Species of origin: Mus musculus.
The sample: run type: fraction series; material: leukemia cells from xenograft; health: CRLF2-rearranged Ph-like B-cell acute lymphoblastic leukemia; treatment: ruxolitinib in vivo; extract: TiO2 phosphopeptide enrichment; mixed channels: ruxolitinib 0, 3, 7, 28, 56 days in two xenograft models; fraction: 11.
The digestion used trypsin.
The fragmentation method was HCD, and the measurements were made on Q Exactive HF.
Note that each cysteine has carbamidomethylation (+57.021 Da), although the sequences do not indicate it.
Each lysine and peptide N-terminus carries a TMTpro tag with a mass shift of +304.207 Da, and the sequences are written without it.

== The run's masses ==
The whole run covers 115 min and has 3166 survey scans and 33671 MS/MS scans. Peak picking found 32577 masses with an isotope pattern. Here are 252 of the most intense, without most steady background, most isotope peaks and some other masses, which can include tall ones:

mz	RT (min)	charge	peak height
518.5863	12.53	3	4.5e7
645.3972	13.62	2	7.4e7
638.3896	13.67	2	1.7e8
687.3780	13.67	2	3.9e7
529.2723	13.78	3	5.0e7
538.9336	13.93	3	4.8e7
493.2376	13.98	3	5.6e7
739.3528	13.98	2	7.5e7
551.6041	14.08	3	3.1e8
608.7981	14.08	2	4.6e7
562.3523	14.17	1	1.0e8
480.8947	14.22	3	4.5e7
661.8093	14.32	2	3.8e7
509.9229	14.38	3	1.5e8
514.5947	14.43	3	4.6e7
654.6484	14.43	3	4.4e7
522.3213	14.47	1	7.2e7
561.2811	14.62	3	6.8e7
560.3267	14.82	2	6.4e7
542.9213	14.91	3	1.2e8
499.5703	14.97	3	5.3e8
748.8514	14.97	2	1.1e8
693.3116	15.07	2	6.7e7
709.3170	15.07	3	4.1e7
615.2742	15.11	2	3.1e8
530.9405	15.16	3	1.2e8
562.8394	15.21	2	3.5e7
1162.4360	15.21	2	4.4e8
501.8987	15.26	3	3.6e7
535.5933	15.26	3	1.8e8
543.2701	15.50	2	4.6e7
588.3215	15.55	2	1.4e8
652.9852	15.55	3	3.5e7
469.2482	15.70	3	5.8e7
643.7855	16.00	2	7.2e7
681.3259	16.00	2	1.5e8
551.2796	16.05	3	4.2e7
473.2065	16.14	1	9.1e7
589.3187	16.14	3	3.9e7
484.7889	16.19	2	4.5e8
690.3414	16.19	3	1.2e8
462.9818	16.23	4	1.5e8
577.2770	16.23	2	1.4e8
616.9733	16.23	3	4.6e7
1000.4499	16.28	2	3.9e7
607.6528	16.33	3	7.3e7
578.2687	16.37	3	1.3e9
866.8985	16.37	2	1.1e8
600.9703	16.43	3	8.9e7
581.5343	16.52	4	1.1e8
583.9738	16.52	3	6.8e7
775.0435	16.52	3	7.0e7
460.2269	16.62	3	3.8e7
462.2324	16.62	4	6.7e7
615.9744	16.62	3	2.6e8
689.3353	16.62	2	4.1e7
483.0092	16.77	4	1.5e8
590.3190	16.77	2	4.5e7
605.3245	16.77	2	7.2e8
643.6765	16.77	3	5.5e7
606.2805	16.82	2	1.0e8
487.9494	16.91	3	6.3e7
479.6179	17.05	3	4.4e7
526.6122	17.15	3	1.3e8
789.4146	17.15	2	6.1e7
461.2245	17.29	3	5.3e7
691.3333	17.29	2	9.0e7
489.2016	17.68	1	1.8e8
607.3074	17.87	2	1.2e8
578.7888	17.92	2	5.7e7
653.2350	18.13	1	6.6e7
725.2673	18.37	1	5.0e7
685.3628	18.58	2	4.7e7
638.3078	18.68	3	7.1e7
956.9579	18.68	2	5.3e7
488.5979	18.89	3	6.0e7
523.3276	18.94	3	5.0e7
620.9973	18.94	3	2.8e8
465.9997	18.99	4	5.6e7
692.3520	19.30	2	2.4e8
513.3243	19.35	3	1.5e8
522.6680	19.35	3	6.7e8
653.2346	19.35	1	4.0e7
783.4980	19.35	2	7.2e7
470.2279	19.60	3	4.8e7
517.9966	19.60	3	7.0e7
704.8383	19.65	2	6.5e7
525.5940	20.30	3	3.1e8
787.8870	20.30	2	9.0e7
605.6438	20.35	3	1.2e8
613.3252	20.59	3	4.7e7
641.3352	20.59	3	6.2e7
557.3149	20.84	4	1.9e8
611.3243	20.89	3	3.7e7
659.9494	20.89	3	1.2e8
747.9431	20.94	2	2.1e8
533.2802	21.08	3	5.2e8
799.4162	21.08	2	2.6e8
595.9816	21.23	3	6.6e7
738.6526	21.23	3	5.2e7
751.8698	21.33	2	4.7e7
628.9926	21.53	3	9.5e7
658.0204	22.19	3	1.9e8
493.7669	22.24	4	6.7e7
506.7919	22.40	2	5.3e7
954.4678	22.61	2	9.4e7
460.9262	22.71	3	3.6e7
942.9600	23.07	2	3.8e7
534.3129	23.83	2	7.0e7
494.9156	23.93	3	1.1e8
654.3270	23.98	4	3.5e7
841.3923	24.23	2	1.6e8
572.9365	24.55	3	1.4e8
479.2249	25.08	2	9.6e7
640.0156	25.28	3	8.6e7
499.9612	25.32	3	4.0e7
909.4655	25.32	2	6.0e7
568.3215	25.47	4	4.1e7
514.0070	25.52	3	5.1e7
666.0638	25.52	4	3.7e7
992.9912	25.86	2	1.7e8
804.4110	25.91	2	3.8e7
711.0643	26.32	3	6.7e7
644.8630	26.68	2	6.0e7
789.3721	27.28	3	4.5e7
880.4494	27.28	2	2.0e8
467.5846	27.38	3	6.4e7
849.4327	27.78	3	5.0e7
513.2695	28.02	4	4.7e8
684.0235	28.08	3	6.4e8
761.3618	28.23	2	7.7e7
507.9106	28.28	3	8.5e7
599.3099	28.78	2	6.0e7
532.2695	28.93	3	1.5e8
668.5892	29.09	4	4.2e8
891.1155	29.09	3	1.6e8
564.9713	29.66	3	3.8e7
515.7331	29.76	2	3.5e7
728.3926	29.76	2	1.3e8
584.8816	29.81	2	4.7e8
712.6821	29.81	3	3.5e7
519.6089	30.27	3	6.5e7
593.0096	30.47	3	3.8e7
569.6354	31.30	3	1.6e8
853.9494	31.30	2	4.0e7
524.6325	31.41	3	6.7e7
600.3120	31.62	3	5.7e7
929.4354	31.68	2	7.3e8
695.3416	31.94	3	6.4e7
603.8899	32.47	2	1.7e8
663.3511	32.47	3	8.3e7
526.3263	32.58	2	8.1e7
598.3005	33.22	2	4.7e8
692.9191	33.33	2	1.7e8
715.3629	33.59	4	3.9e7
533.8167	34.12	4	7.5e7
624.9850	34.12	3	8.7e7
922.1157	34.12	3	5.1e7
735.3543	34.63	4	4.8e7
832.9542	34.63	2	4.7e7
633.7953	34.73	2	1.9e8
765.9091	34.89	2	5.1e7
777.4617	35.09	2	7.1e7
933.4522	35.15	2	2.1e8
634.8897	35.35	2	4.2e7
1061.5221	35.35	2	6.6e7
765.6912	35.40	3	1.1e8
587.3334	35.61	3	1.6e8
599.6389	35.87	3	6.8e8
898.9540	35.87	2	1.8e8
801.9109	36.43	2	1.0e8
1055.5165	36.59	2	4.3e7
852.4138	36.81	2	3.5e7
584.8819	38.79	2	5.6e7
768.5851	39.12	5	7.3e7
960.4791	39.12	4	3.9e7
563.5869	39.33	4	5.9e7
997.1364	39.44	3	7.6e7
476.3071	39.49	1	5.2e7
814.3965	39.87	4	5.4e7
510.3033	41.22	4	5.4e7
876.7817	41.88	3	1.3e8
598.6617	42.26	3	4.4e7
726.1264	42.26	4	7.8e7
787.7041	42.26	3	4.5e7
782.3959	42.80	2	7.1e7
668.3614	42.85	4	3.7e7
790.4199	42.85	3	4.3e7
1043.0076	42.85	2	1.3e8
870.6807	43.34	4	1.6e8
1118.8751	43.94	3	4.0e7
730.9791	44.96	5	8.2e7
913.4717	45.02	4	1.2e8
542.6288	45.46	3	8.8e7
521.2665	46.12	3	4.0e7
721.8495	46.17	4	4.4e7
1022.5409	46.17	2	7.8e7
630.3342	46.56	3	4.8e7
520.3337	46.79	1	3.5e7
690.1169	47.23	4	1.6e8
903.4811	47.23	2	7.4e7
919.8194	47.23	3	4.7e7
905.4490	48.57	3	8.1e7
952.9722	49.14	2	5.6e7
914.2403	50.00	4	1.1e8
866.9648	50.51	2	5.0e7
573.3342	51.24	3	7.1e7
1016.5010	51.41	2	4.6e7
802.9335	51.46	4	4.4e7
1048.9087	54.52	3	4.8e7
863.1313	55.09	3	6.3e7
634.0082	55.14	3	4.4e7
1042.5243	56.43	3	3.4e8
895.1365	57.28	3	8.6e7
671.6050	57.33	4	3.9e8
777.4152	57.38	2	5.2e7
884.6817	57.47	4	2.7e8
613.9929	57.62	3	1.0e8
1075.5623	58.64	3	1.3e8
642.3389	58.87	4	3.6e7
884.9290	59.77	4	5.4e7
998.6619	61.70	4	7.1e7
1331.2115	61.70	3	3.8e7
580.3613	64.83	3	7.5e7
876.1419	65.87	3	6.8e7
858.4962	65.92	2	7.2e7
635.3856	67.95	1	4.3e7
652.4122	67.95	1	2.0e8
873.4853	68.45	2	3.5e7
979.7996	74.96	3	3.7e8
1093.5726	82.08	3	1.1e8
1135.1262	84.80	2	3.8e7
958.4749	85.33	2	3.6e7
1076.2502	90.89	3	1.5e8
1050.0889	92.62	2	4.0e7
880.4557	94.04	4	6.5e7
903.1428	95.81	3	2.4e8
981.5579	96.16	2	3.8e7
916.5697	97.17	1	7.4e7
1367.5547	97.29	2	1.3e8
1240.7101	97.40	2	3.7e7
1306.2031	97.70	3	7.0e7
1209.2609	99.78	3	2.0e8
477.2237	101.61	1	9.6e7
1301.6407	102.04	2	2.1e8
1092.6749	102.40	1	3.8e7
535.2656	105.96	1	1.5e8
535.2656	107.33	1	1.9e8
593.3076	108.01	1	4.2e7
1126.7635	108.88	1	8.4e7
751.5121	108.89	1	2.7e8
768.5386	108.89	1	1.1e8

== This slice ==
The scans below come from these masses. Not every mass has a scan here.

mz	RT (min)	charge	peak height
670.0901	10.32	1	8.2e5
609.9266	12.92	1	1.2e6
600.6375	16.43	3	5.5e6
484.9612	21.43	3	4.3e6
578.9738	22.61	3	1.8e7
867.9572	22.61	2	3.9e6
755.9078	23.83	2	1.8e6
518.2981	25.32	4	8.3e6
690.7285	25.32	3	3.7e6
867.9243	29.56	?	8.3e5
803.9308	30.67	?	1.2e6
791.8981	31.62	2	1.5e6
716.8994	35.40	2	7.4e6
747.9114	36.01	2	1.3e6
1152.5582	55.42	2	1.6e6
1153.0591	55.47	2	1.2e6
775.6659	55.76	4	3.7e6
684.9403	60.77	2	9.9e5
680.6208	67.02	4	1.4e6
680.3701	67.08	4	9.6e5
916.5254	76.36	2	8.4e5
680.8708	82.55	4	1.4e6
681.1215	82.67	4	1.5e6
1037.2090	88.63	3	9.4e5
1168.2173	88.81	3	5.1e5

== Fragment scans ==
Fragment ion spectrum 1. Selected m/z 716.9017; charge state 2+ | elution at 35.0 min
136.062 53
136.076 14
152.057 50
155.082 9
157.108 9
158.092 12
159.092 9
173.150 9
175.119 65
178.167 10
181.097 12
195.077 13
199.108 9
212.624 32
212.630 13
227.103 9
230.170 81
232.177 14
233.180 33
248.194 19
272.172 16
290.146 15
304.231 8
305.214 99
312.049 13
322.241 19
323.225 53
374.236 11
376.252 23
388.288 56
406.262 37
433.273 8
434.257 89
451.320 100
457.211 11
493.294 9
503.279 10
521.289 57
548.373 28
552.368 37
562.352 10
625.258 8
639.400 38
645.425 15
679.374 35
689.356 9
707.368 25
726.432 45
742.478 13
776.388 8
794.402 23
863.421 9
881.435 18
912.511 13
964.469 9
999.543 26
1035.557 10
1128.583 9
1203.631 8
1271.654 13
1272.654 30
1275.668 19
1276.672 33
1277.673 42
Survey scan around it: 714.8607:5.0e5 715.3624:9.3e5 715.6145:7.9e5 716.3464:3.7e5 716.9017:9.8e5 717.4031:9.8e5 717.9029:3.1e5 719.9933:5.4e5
Explained peaks: 451.320 [y1], 552.368 [y2], 639.400 [y3], 726.432 [y4], 912.511 [y5], 999.543 [y6], 434.257 [b1], 521.289 [b2], 707.368 [b3], 794.402 [b4], 881.435 [b5], 503.279 [b2-H2O], 689.356 [b3-H2O], 776.388 [b4-H2O], 863.421 [b5-H2O], 964.469 [b6-H2O], 406.262 [a1], 493.294 [a2], 679.374 [a3], 159.092 [Imm-W], 305.214 [whole tag]
Best hit: ESWSSTK
How sure: 99%

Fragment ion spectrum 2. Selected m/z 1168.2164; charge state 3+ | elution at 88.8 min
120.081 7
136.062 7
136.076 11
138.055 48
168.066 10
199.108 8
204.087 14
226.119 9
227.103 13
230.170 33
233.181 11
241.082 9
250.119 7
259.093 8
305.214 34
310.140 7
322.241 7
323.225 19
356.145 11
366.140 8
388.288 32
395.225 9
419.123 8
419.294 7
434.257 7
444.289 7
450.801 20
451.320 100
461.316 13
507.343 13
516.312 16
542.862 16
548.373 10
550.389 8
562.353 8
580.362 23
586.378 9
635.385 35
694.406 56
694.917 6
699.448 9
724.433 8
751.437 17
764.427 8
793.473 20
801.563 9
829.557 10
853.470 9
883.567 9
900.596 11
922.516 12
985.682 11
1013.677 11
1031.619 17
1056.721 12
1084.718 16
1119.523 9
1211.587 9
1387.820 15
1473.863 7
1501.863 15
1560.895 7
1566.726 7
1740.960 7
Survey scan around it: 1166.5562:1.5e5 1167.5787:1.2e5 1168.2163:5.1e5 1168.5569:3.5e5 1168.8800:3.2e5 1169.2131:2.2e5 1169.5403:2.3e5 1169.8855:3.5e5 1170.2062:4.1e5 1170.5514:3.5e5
Explained peaks: 451.320 [y1], 580.362 [y2], 694.406 [y3], 793.473 [y4], 922.516 [y5], 1211.587 [y7], 1566.726 [y10], 461.316 [b1], 323.225 [b3++], 829.557 [b5], 900.596 [b6], 450.801 [b6++], 1013.677 [b7], 507.343 [b7++], 1084.718 [b8], 542.862 [b8++], 586.378 [b9++], 1387.820 [b11], 1501.863 [b12], 751.437 [b12++], 562.353 [y2-H2O], 699.448 [b4-NH3], 883.567 [b6-NH3], 801.563 [a5], 985.682 [a7], 1056.721 [a8], 1473.863 [a12], 199.108 [int. PE-CO], 227.103 [int. PE], 241.082 [int. EE-H2O], 259.093 [int. EE], 356.145 [int. PEE], 419.123 [int. EEC], 305.214 [whole tag]
Best hit: RLAALALASSENSS(+79.97)T(+79.97)PEECEEVNEK
How sure: 55%
Also possible: RLAALALASSENS(+79.97)ST(+79.97)PEECEEVNEK [30%]; RLAALALASSENS(+79.97)S(+79.97)TPEECEEVNEK [10%]

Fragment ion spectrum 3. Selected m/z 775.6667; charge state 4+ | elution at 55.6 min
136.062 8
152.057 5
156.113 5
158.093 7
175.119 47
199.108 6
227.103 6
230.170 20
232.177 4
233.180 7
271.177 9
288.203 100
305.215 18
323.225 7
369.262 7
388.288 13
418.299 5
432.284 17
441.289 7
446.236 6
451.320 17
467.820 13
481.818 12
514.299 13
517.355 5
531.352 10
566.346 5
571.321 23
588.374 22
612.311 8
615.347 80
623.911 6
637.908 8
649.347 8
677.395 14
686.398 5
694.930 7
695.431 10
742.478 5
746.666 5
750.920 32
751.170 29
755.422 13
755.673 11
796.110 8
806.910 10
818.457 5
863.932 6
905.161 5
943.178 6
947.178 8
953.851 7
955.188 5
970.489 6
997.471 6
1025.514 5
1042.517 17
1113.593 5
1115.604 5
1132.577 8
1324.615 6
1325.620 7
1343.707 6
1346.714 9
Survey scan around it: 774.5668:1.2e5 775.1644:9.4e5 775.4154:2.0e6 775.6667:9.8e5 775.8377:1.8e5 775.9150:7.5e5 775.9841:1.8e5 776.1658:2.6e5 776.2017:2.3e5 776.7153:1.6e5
Explained peaks: 175.119 [y1], 288.203 [y2], 514.299 [y4], 615.347 [y5], 1042.517 [y9], 369.262 [b1++], 158.093 [y1-NH3], 271.177 [y2-NH3], 432.284 [b3-H3PO4++], 481.818 [b4-H3PO4++], 531.352 [b5-H3PO4++], 588.374 [b6-H3PO4++], 637.908 [b7-H3PO4++], 694.930 [b8-H3PO4++], 199.108 [int. PT], 227.103 [int. PE], 305.215 [whole tag], 695.431 [b8-H3PO4++ isotope]
Best hit: KGS(+79.97)VVNVNPTNTRPQSDTPEIR picked at isotope +2
How sure: 90%

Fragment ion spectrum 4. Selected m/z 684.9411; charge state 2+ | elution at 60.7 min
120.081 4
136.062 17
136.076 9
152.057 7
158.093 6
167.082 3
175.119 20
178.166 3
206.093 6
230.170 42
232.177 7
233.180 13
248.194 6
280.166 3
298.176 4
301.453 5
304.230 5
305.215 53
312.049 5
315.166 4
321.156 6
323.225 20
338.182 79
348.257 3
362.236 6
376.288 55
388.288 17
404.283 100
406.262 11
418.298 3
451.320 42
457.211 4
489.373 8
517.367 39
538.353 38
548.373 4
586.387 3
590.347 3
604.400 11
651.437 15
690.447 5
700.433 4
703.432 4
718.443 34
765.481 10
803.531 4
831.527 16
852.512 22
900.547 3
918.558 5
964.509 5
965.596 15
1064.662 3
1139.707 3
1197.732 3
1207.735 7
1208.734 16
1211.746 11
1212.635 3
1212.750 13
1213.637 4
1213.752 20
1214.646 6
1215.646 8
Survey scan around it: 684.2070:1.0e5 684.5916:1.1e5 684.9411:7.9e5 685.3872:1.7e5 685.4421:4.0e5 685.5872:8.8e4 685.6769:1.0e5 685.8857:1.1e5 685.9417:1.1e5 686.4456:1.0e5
Explained peaks: 451.320 [y1], 538.353 [y2], 651.437 [y3], 765.481 [y4], 852.512 [y5], 965.596 [y6], 404.283 [b1], 517.367 [b2], 604.400 [b3], 718.443 [b4], 831.527 [b5], 918.558 [b6], 586.387 [b3-H2O], 700.433 [b4-H2O], 900.547 [b6-H2O], 376.288 [a1], 489.373 [a2], 690.447 [a4], 803.531 [a5], 315.166 [int. ISN], 305.215 [whole tag]
Best hit: VISNLSK
How sure: 99%

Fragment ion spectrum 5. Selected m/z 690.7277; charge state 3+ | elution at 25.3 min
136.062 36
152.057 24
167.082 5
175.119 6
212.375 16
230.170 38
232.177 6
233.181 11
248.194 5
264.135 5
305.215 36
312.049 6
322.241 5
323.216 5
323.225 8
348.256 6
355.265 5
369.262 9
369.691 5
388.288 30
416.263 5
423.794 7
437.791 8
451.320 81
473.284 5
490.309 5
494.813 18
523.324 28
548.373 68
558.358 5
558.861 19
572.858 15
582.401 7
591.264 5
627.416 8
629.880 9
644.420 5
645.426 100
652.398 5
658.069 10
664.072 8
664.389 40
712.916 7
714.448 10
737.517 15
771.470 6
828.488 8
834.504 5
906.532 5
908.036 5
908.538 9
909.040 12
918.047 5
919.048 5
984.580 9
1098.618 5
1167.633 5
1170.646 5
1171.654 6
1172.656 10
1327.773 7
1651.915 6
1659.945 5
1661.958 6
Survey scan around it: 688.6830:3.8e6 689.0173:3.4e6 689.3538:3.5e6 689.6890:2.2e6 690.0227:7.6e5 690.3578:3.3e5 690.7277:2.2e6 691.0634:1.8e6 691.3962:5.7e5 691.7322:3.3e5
Explained peaks: 451.320 [y1], 548.373 [y2], 645.426 [y3], 323.216 [y3++], 737.517 [b1], 369.262 [b1++], 437.791 [b2++], 494.813 [b3++], 523.324 [b4++], 572.858 [b5++], 629.880 [b7++], 627.416 [y3-H2O], 714.448 [y4-H3PO4], 771.470 [y5-H3PO4], 828.488 [y6-H3PO4], 984.580 [y8-H3PO4], 1098.618 [y9-H3PO4], 1327.773 [b8-H3PO4], 664.389 [b8-H3PO4++], 712.916 [b9-H3PO4++], 658.069 [precursor-H3PO4+++], 305.215 [whole tag]
Best hit: KHNGVGGS(+79.97)PPK
How sure: 99%

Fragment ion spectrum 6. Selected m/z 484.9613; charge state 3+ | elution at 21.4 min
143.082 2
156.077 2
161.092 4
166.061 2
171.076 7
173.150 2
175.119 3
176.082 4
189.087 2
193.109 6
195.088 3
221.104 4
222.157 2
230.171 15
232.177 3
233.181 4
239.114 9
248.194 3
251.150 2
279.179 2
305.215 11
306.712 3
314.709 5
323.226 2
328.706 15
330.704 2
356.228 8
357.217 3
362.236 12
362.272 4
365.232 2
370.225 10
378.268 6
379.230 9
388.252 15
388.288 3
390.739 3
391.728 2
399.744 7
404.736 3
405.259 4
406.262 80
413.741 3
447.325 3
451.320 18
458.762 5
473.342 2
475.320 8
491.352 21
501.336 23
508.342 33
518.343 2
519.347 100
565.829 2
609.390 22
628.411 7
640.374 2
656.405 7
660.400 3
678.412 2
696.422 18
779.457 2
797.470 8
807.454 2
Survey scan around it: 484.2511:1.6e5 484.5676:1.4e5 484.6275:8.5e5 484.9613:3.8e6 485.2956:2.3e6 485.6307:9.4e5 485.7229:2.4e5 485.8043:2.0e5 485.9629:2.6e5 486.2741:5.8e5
Explained peaks: 451.320 [y1], 508.342 [y2], 609.390 [y3], 696.422 [y4], 797.470 [y5], 406.262 [b1], 519.347 [b2], 656.405 [b3], 328.706 [b3++], 379.230 [b4++], 678.412 [y4-H2O], 779.457 [y5-H2O], 458.762 [y6-H2O++], 501.336 [b2-H2O], 370.225 [b4-H2O++], 413.741 [b5-H2O++], 378.268 [a1], 491.352 [a2], 628.411 [a3], 161.092 [int. TS-CO], 171.076 [int. TS-H2O], 189.087 [int. TS], 221.104 [int. HT-H2O], 239.114 [int. HT], 251.150 [int. IH], 305.215 [whole tag]
Best hit: TIHTSTGK
How sure: 99%

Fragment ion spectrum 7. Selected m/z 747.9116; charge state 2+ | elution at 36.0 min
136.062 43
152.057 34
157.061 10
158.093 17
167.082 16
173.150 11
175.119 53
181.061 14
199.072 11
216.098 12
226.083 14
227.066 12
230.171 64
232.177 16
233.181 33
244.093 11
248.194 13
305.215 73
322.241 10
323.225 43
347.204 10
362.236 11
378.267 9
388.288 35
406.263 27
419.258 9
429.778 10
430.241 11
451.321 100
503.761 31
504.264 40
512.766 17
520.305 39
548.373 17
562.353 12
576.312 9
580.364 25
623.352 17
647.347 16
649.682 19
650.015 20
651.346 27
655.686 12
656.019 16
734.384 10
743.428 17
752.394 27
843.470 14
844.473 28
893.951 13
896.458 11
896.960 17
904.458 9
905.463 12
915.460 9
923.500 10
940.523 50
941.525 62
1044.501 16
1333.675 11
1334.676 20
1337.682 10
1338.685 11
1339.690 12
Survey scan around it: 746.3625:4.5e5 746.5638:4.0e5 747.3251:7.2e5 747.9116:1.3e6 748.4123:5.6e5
Explained peaks: 451.321 [y1], 580.364 [y2], 743.428 [y3], 844.473 [y4], 406.263 [b1], 520.305 [b2], 651.346 [b3], 752.394 [b4], 915.460 [b5], 1044.501 [b6], 562.353 [y2-H2O], 734.384 [b4-H2O], 378.267 [a1], 623.352 [a3], 305.215 [whole tag]
Best hit: TNMTYEK
How sure: 99%

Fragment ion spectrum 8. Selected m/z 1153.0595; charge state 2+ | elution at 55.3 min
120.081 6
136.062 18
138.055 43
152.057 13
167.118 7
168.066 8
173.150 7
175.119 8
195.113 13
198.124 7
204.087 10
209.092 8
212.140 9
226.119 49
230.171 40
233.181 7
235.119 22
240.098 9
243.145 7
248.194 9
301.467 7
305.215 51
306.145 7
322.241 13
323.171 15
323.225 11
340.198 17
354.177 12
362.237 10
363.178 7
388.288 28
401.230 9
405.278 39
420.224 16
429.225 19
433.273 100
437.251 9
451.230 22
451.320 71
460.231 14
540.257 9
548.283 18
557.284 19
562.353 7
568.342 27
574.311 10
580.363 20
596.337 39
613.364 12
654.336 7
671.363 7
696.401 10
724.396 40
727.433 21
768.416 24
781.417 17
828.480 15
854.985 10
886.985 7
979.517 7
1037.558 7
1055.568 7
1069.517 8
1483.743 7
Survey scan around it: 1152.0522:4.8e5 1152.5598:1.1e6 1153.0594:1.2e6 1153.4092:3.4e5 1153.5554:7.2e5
Explained peaks: 451.320 [y1], 580.363 [y2], 727.433 [y3], 828.480 [y4], 433.273 [b1], 596.337 [b2], 724.396 [b3], 781.417 [b4], 979.517 [b6], 562.353 [y2-H2O], 1055.568 [y7-H3PO4], 405.278 [a1], 568.342 [a2], 696.401 [a3], 120.081 [Imm-F], 305.215 [whole tag]
Best hit: QYQGPTGDS(+79.97)SATFEK picked at isotope +1
How sure: 65%
Also possible: QYQGPTGDSS(+79.97)ATFEK picked at isotope +1 [30%]

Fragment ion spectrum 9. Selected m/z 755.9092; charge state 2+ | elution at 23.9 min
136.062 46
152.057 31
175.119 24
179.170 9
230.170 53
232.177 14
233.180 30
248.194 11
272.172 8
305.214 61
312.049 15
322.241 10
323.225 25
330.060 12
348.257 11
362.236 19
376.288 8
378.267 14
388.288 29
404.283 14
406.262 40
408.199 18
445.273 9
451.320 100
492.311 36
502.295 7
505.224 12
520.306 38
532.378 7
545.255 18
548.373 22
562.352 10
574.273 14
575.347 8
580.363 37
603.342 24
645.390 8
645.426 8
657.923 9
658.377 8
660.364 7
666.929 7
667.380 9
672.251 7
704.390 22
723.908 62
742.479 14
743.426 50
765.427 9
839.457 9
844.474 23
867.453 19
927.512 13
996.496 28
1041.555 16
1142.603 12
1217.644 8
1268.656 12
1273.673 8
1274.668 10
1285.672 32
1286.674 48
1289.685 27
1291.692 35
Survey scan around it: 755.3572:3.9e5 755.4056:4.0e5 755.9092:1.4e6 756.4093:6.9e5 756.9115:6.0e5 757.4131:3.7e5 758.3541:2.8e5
Compared with scan 7, the neutral mass is about 16.00 Da heavier. Shared peaks include scan 7's b1, b2, y1, y2, y3 and y4.
Explained peaks: 451.320 [y1], 580.363 [y2], 743.426 [y3], 844.474 [y4], 406.262 [b1], 520.306 [b2], 562.352 [y2-H2O], 927.512 [y5-CH4SO], 1041.555 [y6-CH4SO], 502.295 [b2-H2O], 603.342 [b3-CH4SO], 704.390 [b4-CH4SO], 867.453 [b5-CH4SO], 996.496 [b6-CH4SO], 378.267 [a1], 492.311 [a2], 723.908 [precursor-CH4SO++], 305.214 [whole tag]
Best hit: TNM(+15.99)TYEK
How sure: 99%

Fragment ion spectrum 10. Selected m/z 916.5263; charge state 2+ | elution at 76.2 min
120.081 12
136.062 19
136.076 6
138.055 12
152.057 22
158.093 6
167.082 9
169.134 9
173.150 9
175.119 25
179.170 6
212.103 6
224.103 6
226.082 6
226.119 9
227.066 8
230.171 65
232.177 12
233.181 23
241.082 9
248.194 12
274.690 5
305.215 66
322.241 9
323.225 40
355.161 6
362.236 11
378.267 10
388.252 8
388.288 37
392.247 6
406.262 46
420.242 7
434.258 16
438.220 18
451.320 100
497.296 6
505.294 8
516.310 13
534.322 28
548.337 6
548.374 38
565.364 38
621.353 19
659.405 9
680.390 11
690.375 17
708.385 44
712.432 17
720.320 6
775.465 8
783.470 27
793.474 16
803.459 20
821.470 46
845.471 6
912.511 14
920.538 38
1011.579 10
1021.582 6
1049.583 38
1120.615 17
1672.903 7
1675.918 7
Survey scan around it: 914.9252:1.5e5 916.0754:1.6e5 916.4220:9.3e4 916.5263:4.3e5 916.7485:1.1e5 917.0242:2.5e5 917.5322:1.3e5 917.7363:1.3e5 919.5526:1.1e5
Explained peaks: 451.320 [y1], 565.364 [y2], 712.432 [y3], 783.470 [y4], 912.511 [y5], 1011.579 [y6], 406.262 [b1], 534.322 [b2], 621.353 [b3], 708.385 [b4], 821.470 [b5], 920.538 [b6], 1049.583 [b7], 1120.615 [b8], 548.337 [y2-NH3], 516.310 [b2-H2O], 690.375 [b4-H2O], 803.459 [b5-H2O], 378.267 [a1], 680.390 [a4], 793.474 [a5], 1021.582 [a7], 120.081 [Imm-F], 305.215 [whole tag]
Best hit: TQSSLVEAFNK
How sure: 99%

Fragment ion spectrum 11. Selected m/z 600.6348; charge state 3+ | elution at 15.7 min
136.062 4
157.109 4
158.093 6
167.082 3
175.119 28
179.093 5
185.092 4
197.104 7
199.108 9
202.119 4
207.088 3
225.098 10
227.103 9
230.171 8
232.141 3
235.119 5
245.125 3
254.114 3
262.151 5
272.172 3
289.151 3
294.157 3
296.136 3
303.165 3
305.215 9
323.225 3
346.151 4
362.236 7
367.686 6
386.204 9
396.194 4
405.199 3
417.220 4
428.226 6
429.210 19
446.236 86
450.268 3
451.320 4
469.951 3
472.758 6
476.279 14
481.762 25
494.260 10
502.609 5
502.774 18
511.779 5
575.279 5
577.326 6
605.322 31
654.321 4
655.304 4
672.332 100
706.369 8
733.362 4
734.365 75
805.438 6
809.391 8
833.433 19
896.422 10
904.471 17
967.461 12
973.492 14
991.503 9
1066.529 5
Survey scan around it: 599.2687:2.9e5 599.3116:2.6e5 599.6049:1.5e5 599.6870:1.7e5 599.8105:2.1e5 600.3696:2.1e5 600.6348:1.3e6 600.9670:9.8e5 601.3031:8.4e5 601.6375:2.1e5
Explained peaks: 175.119 [y1], 262.151 [y2], 446.236 [y4], 575.279 [y5], 672.332 [y6], 809.391 [y7], 405.199 [y7++], 896.422 [y8], 967.461 [y9], 1066.529 [y10], 362.236 [b1], 476.279 [b2], 605.322 [b3], 734.365 [b4], 833.433 [b5], 904.471 [b6], 991.503 [b7], 157.109 [y1-H2O], 158.093 [y1-NH3], 245.125 [y2-NH3], 428.226 [y4-H2O], 429.210 [y4-NH3], 654.321 [y6-H2O], 655.304 [y6-NH3], 396.194 [y7-H2O++], 973.492 [b7-H2O], 577.326 [a3], 706.369 [a4], 805.438 [a5], 167.082 [int. PS-H2O], 185.092 [int. PS], 197.104 [int. SH-CO], 199.108 [int. PE-CO], 207.088 [int. SH-H2O], 225.098 [int. SH], 227.103 [int. PE], 235.119 [int. HP], 296.136 [int. ASH], 305.215 [whole tag]
Best hit: GNEEVASHPEPSSR
How sure: 99%

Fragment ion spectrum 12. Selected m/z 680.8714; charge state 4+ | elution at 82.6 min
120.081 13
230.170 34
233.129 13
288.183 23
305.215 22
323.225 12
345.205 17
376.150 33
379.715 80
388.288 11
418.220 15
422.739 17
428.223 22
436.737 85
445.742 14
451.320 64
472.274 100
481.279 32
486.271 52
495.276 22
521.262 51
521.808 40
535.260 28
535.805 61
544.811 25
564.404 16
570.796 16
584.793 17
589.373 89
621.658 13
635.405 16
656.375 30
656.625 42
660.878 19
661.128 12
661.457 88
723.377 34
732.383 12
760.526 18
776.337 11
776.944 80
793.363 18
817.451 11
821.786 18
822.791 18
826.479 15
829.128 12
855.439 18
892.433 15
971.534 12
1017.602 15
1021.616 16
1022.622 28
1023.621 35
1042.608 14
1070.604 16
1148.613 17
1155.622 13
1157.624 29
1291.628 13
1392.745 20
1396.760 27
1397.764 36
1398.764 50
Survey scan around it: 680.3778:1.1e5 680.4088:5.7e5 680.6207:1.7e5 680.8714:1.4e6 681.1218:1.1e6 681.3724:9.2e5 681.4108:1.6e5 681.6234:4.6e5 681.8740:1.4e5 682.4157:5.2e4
Explained peaks: 451.320 [y1], 564.404 [y2], 661.457 [y3], 760.526 [y4], 589.373 [y7++], 776.944 [y10++], 826.479 [y11++], 288.183 [b2++], 345.205 [b3++], 535.260 [b6++], 584.793 [b7++], 379.715 [b4-H3PO4++], 436.737 [b5-H3PO4++], 971.534 [b6-H3PO4], 486.271 [b6-H3PO4++], 1070.604 [b7-H3PO4], 535.805 [b7-H3PO4++], 723.377 [b10-H3PO4++], 656.375 [precursor-H3PO4++++], 376.150 [int. PYD], 418.220 [int. FNR], 793.363 [int. PYDFNR], 120.081 [Imm-F], 305.215 [whole tag], 656.625 [precursor-H3PO4++++ isotope]
Best hit: NRNS(+79.97)NVVPYDFNRVPLK
How sure: 99%

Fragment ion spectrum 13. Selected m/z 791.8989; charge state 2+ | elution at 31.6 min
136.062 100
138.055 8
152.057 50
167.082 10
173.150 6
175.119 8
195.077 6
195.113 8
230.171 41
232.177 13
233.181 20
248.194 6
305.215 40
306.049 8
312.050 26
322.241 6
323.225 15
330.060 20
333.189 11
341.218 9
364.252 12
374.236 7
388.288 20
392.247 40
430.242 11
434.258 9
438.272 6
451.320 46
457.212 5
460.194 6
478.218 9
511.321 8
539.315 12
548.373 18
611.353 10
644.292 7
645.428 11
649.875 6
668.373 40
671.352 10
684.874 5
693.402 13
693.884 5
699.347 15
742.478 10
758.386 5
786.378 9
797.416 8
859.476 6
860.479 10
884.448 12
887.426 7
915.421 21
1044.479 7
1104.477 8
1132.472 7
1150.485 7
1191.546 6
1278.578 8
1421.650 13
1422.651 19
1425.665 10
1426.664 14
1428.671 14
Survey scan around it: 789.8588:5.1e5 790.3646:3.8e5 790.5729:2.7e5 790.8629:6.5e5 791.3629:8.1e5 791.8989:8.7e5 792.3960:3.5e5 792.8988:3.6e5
Explained peaks: 451.320 [y1], 611.353 [y2], 668.373 [y3], 797.416 [y4], 884.448 [y5], 1044.479 [y6], 1191.546 [y7], 392.247 [b1], 539.315 [b2], 699.347 [b3], 786.378 [b4], 915.421 [b5], 1132.472 [b7], 364.252 [a1], 511.321 [a2], 671.352 [a3], 758.386 [a4], 887.426 [a5], 1104.477 [a7], 305.215 [whole tag]
Best hit: SFCSEGCK
How sure: 99%

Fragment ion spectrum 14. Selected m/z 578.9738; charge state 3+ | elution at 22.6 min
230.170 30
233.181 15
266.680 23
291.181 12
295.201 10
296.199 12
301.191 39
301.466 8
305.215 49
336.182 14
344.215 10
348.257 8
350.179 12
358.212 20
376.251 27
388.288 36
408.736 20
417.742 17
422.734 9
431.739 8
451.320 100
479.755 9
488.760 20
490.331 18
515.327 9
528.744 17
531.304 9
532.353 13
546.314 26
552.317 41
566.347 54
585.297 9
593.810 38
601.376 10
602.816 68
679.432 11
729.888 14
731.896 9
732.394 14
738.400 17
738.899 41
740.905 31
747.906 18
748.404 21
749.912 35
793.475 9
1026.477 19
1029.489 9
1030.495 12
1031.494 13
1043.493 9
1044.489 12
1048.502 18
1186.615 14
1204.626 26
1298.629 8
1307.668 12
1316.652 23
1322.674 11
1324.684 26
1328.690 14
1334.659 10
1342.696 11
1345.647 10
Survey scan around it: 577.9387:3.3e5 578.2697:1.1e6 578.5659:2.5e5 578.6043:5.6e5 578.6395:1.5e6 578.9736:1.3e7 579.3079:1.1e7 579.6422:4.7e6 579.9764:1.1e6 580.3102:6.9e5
Explained peaks: 451.320 [y1], 566.347 [y2], 679.432 [y3], 793.475 [y4], 376.251 [b1], 532.353 [b2], 266.680 [b2++], 350.179 [b3++], 528.744 [b6++], 515.327 [b2-NH3], 601.376 [b3-H3PO4], 301.191 [b3-H3PO4++], 358.212 [b4-H3PO4++], 422.734 [b5-H3PO4++], 479.755 [b6-H3PO4++], 1186.615 [b8-H3PO4], 593.810 [b8-H3PO4++], 348.257 [a1], 546.314 [precursor-H3PO4+++], 305.215 [whole tag]
Best hit: ARS(+79.97)NENLDK
How sure: 99%

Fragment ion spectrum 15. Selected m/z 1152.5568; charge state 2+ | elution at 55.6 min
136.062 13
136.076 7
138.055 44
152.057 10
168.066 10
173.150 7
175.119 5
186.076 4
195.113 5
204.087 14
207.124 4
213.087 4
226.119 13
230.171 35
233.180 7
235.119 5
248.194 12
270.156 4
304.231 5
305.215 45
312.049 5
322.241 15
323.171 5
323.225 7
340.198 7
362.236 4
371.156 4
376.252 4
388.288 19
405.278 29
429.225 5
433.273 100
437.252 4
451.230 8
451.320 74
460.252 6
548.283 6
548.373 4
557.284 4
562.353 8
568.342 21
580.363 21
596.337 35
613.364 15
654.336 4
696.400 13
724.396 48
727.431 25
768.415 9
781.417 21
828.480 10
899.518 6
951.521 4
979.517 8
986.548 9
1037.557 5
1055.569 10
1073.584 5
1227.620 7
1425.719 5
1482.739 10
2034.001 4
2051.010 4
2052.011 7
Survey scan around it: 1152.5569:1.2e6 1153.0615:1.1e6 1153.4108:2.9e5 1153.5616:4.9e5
Explained peaks: 451.320 [y1], 580.363 [y2], 727.431 [y3], 828.480 [y4], 899.518 [y5], 986.548 [y6], 433.273 [b1], 596.337 [b2], 724.396 [b3], 781.417 [b4], 979.517 [b6], 562.353 [y2-H2O], 1055.569 [y7-H3PO4], 1227.620 [y9-H3PO4], 1425.719 [y11-H3PO4], 1482.739 [y12-H3PO4], 405.278 [a1], 568.342 [a2], 696.400 [a3], 951.521 [a6], 371.156 [int. PTGD], 136.076 [Imm-Y], 305.215 [whole tag]
Best hit: QYQGPTGDS(+79.97)SATFEK
How sure: 90%
Also possible: QYQGPT(+79.97)GDSSATFEK [5%]

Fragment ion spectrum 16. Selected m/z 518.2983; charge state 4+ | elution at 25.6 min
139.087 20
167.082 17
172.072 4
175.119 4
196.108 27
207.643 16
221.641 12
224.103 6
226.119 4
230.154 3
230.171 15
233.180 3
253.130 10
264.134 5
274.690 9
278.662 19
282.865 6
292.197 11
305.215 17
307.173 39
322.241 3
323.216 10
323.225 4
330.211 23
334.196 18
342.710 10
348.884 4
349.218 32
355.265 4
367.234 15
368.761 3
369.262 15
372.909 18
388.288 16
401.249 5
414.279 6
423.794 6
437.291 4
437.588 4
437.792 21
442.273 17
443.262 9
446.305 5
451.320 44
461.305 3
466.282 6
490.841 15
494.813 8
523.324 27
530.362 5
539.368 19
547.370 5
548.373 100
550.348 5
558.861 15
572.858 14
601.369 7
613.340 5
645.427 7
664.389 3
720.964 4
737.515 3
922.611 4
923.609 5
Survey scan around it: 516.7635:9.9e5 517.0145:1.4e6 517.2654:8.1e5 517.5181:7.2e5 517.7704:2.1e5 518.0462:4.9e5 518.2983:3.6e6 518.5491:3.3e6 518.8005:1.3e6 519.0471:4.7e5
The same neutral mass as scan 5, in a different charge state and at about the same time. Recurring here: that scan's b2++, b3++, b4++, b5++, y1, y2, y3 and y3++.
Explained peaks: 451.320 [y1], 548.373 [y2], 274.690 [y2++], 645.427 [y3], 323.216 [y3++], 737.515 [b1], 369.262 [b1++], 437.792 [b2++], 292.197 [b2+++], 494.813 [b3++], 330.211 [b3+++], 523.324 [b4++], 349.218 [b4+++], 572.858 [b5++], 601.369 [b6++], 401.249 [b6+++], 530.362 [y2-H2O], 664.389 [b8-H3PO4++], 172.072 [int. NG], 305.215 [whole tag]
Best hit: KHNGVGGS(+79.97)PPK
How sure: 99%

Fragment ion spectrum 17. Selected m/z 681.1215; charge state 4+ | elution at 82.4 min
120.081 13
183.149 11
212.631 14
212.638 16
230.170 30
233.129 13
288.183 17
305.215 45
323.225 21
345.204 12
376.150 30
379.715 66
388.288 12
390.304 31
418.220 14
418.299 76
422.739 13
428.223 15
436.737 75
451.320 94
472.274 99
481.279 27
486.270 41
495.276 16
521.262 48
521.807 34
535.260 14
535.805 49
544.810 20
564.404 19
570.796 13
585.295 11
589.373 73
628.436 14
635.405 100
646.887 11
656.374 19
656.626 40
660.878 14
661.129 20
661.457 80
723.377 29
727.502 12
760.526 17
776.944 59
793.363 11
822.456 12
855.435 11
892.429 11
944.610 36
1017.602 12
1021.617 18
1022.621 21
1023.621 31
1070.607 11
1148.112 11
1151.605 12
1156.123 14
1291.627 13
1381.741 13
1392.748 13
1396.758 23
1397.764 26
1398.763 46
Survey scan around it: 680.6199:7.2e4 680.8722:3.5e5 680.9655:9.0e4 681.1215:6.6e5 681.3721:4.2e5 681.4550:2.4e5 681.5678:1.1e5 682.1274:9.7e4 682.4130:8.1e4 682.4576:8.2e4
Explained peaks: 451.320 [y1], 564.404 [y2], 661.457 [y3], 760.526 [y4], 589.373 [y7++], 646.887 [y8++], 776.944 [y10++], 1151.605 [y16++], 288.183 [b2++], 345.204 [b3++], 535.260 [b6++], 379.715 [b4-H3PO4++], 436.737 [b5-H3PO4++], 486.270 [b6-H3PO4++], 1070.607 [b7-H3PO4], 535.805 [b7-H3PO4++], 723.377 [b10-H3PO4++], 656.374 [precursor-H3PO4++++], 376.150 [int. PYD], 418.220 [int. FNR], 793.363 [int. PYDFNR], 120.081 [Imm-F], 305.215 [whole tag], 656.626 [precursor-H3PO4++++ isotope]
Best hit: NRNS(+79.97)NVVPYDFNRVPLK picked at isotope +1
How sure: 99%

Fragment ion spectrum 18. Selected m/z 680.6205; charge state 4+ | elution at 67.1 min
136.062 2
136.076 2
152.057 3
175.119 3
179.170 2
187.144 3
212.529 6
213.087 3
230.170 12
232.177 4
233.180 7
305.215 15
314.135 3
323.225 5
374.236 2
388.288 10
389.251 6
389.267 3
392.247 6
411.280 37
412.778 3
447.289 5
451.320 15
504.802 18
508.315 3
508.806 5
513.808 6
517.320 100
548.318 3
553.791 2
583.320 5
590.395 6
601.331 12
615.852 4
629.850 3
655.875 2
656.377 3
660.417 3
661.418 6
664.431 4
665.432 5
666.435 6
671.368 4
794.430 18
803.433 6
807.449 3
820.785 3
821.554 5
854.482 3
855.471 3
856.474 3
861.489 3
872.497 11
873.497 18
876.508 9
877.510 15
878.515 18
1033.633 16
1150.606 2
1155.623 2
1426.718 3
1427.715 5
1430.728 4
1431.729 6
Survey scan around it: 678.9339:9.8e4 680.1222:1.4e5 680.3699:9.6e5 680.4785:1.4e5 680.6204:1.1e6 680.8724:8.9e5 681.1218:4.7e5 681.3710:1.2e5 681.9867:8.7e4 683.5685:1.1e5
Explained peaks: 451.320 [y1], 821.554 [y4], 411.280 [y4++], 1033.633 [y6], 517.320 [y6++], 392.247 [b1], 412.778 [b2++], 553.791 [b4++], 590.395 [y2-NH3], 508.315 [y6-H2O++], 508.806 [y6-NH3++], 447.289 [b3-H3PO4++], 504.802 [b4-H3PO4++], 548.318 [b5-H3PO4++], 629.850 [b6-H3PO4++], 794.430 [b9-H3PO4++], 655.875 [precursor-H3PO4++++], 213.087 [int. DP], 314.135 [int. PDT], 583.320 [int. PDTLR], 136.076 [Imm-Y], 305.215 [whole tag]
Best hit: SKS(+79.97)DSYTLDPDTLRK picked at isotope +1
How sure: 85%
Also possible: S(+79.97)KSDSYTLDPDTLRK picked at isotope +1 [5%]

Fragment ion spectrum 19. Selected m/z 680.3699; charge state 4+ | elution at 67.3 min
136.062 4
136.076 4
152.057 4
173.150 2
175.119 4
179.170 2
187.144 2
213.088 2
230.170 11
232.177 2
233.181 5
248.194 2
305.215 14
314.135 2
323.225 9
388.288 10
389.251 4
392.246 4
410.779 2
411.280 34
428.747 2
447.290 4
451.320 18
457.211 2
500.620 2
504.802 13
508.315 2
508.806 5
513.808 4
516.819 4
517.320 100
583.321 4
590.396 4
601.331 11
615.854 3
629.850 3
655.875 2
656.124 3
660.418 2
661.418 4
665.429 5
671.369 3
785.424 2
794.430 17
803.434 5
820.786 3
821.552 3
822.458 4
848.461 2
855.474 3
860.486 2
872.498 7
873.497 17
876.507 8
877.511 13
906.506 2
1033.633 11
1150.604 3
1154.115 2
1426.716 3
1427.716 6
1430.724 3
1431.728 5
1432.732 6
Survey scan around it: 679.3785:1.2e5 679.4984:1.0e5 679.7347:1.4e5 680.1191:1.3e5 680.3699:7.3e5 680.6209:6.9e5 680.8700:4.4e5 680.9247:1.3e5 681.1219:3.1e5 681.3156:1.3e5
Explained peaks: 451.320 [y1], 821.552 [y4], 411.280 [y4++], 1033.633 [y6], 517.320 [y6++], 392.246 [b1], 590.396 [y2-NH3], 508.315 [y6-H2O++], 508.806 [y6-NH3++], 447.290 [b3-H3PO4++], 504.802 [b4-H3PO4++], 629.850 [b6-H3PO4++], 794.430 [b9-H3PO4++], 655.875 [precursor-H3PO4++++], 213.088 [int. DP], 314.135 [int. PDT], 583.321 [int. PDTLR], 136.076 [Imm-Y], 305.215 [whole tag], 656.124 [precursor-H3PO4++++ isotope]
Best hit: SKS(+79.97)DSYTLDPDTLRK
How sure: 85%
Also possible: S(+79.97)KSDSYTLDPDTLRK [5%]

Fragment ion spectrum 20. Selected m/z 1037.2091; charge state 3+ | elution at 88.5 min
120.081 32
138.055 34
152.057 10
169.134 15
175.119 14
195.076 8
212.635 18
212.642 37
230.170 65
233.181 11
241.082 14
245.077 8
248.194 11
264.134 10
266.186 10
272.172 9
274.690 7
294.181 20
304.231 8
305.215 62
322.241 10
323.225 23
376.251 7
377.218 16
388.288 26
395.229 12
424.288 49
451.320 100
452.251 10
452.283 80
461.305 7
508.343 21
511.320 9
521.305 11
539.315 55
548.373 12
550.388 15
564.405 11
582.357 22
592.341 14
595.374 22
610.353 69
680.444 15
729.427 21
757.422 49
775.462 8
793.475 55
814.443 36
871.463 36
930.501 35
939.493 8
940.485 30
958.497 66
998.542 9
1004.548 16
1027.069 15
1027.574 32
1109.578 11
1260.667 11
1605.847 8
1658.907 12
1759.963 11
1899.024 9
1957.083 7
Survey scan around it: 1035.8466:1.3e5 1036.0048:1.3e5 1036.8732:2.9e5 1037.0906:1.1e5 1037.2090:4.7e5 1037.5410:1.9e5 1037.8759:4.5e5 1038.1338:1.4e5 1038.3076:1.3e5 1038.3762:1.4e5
Explained peaks: 451.320 [y1], 508.343 [y2], 595.374 [y3], 793.475 [y5], 452.283 [b1], 539.315 [b2], 610.353 [b3], 757.422 [b4], 814.443 [b5], 871.463 [b6], 958.497 [b7], 775.462 [y5-H2O], 1658.907 [y15-H3PO4], 1759.963 [y16-H3PO4], 1027.069 [y19-H3PO4++], 521.305 [b2-H2O], 592.341 [b3-H2O], 940.485 [b7-H2O], 1109.578 [b21-H3PO4++], 424.288 [a1], 511.320 [a2], 582.357 [a3], 729.427 [a4], 930.501 [a7], 294.181 [int. PPV], 395.229 [int. PPVT], 452.251 [int. PPVTG], 120.081 [Imm-F], 305.215 [whole tag], 1027.574 [y19-H3PO4++ isotope]
Best hit: FSAFGGSPPVTGPGSAS(+79.97)ALRSPTSGK picked at isotope +1
How sure: 35%
Also possible: FSAFGGSPPVTGPGS(+79.97)ASALRSPTSGK picked at isotope +1 [30%]; FSAFGGSPPVTGPGSASALRS(+79.97)PTSGK picked at isotope +1 [25%]; FSAFGGSPPVT(+79.97)GPGSASALRSPTSGK picked at isotope +1 [10%]

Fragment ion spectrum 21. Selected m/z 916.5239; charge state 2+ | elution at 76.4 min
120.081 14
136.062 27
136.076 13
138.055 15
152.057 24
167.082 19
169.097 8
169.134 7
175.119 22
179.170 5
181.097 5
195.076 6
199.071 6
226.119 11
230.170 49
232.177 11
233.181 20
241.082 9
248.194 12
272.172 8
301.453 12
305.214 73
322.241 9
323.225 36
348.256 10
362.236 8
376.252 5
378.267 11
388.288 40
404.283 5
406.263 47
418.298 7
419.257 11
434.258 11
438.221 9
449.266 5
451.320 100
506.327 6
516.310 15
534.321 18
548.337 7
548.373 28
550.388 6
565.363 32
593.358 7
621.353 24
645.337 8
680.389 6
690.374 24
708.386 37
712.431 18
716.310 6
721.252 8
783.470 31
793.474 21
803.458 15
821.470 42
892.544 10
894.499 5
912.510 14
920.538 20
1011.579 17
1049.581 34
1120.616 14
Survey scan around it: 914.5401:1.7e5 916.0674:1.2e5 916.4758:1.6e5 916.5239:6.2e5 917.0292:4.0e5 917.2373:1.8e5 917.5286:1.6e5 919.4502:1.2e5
The same precursor as scan 10 and at about the same time. Recurring here: scan 10's b7, b8, y1, y2, y3, y4, y5 and y6.
Explained peaks: 451.320 [y1], 565.363 [y2], 712.431 [y3], 783.470 [y4], 912.510 [y5], 1011.579 [y6], 406.263 [b1], 534.321 [b2], 621.353 [b3], 708.386 [b4], 821.470 [b5], 920.538 [b6], 1049.581 [b7], 1120.616 [b8], 548.337 [y2-NH3], 894.499 [y5-H2O], 516.310 [b2-H2O], 690.374 [b4-H2O], 803.458 [b5-H2O], 378.267 [a1], 506.327 [a2], 593.358 [a3], 680.389 [a4], 793.474 [a5], 892.544 [a6], 120.081 [Imm-F], 305.214 [whole tag]
Best hit: TQSSLVEAFNK
How sure: 99%

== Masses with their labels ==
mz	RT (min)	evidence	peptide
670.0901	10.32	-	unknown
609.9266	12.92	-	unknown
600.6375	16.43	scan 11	GNEEVASHPEPSSR
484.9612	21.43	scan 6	TIHTSTGK
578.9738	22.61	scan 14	ARS(+79.97)NENLDK
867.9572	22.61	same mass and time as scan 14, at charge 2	ARS(+79.97)NENLDK
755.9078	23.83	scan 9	TNM(+15.99)TYEK
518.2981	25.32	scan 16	KHNGVGGS(+79.97)PPK
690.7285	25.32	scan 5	KHNGVGGS(+79.97)PPK
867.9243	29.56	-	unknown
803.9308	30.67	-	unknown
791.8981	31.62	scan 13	SFCSEGCK
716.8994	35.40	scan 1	ESWSSTK
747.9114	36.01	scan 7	TNMTYEK
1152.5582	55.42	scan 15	QYQGPTGDS(+79.97)SATFEK (site uncertain)
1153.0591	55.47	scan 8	QYQGPTGDS(+79.97)SATFEK picked at isotope +1 (site uncertain)
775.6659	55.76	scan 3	KGS(+79.97)VVNVNPTNTRPQSDTPEIR picked at isotope +2
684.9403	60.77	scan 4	VISNLSK
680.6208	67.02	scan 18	SKS(+79.97)DSYTLDPDTLRK picked at isotope +1 (site uncertain)
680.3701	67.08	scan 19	SKS(+79.97)DSYTLDPDTLRK (site uncertain)
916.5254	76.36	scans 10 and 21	TQSSLVEAFNK
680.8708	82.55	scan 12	NRNS(+79.97)NVVPYDFNRVPLK
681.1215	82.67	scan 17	NRNS(+79.97)NVVPYDFNRVPLK picked at isotope +1
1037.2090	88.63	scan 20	FSAFGGSPPVTGPGSAS(+79.97)ALRSPTSGK picked at isotope +1 (site uncertain)
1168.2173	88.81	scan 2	RLAALALASSENSS(+79.97)T(+79.97)PEECEEVNEK (site uncertain)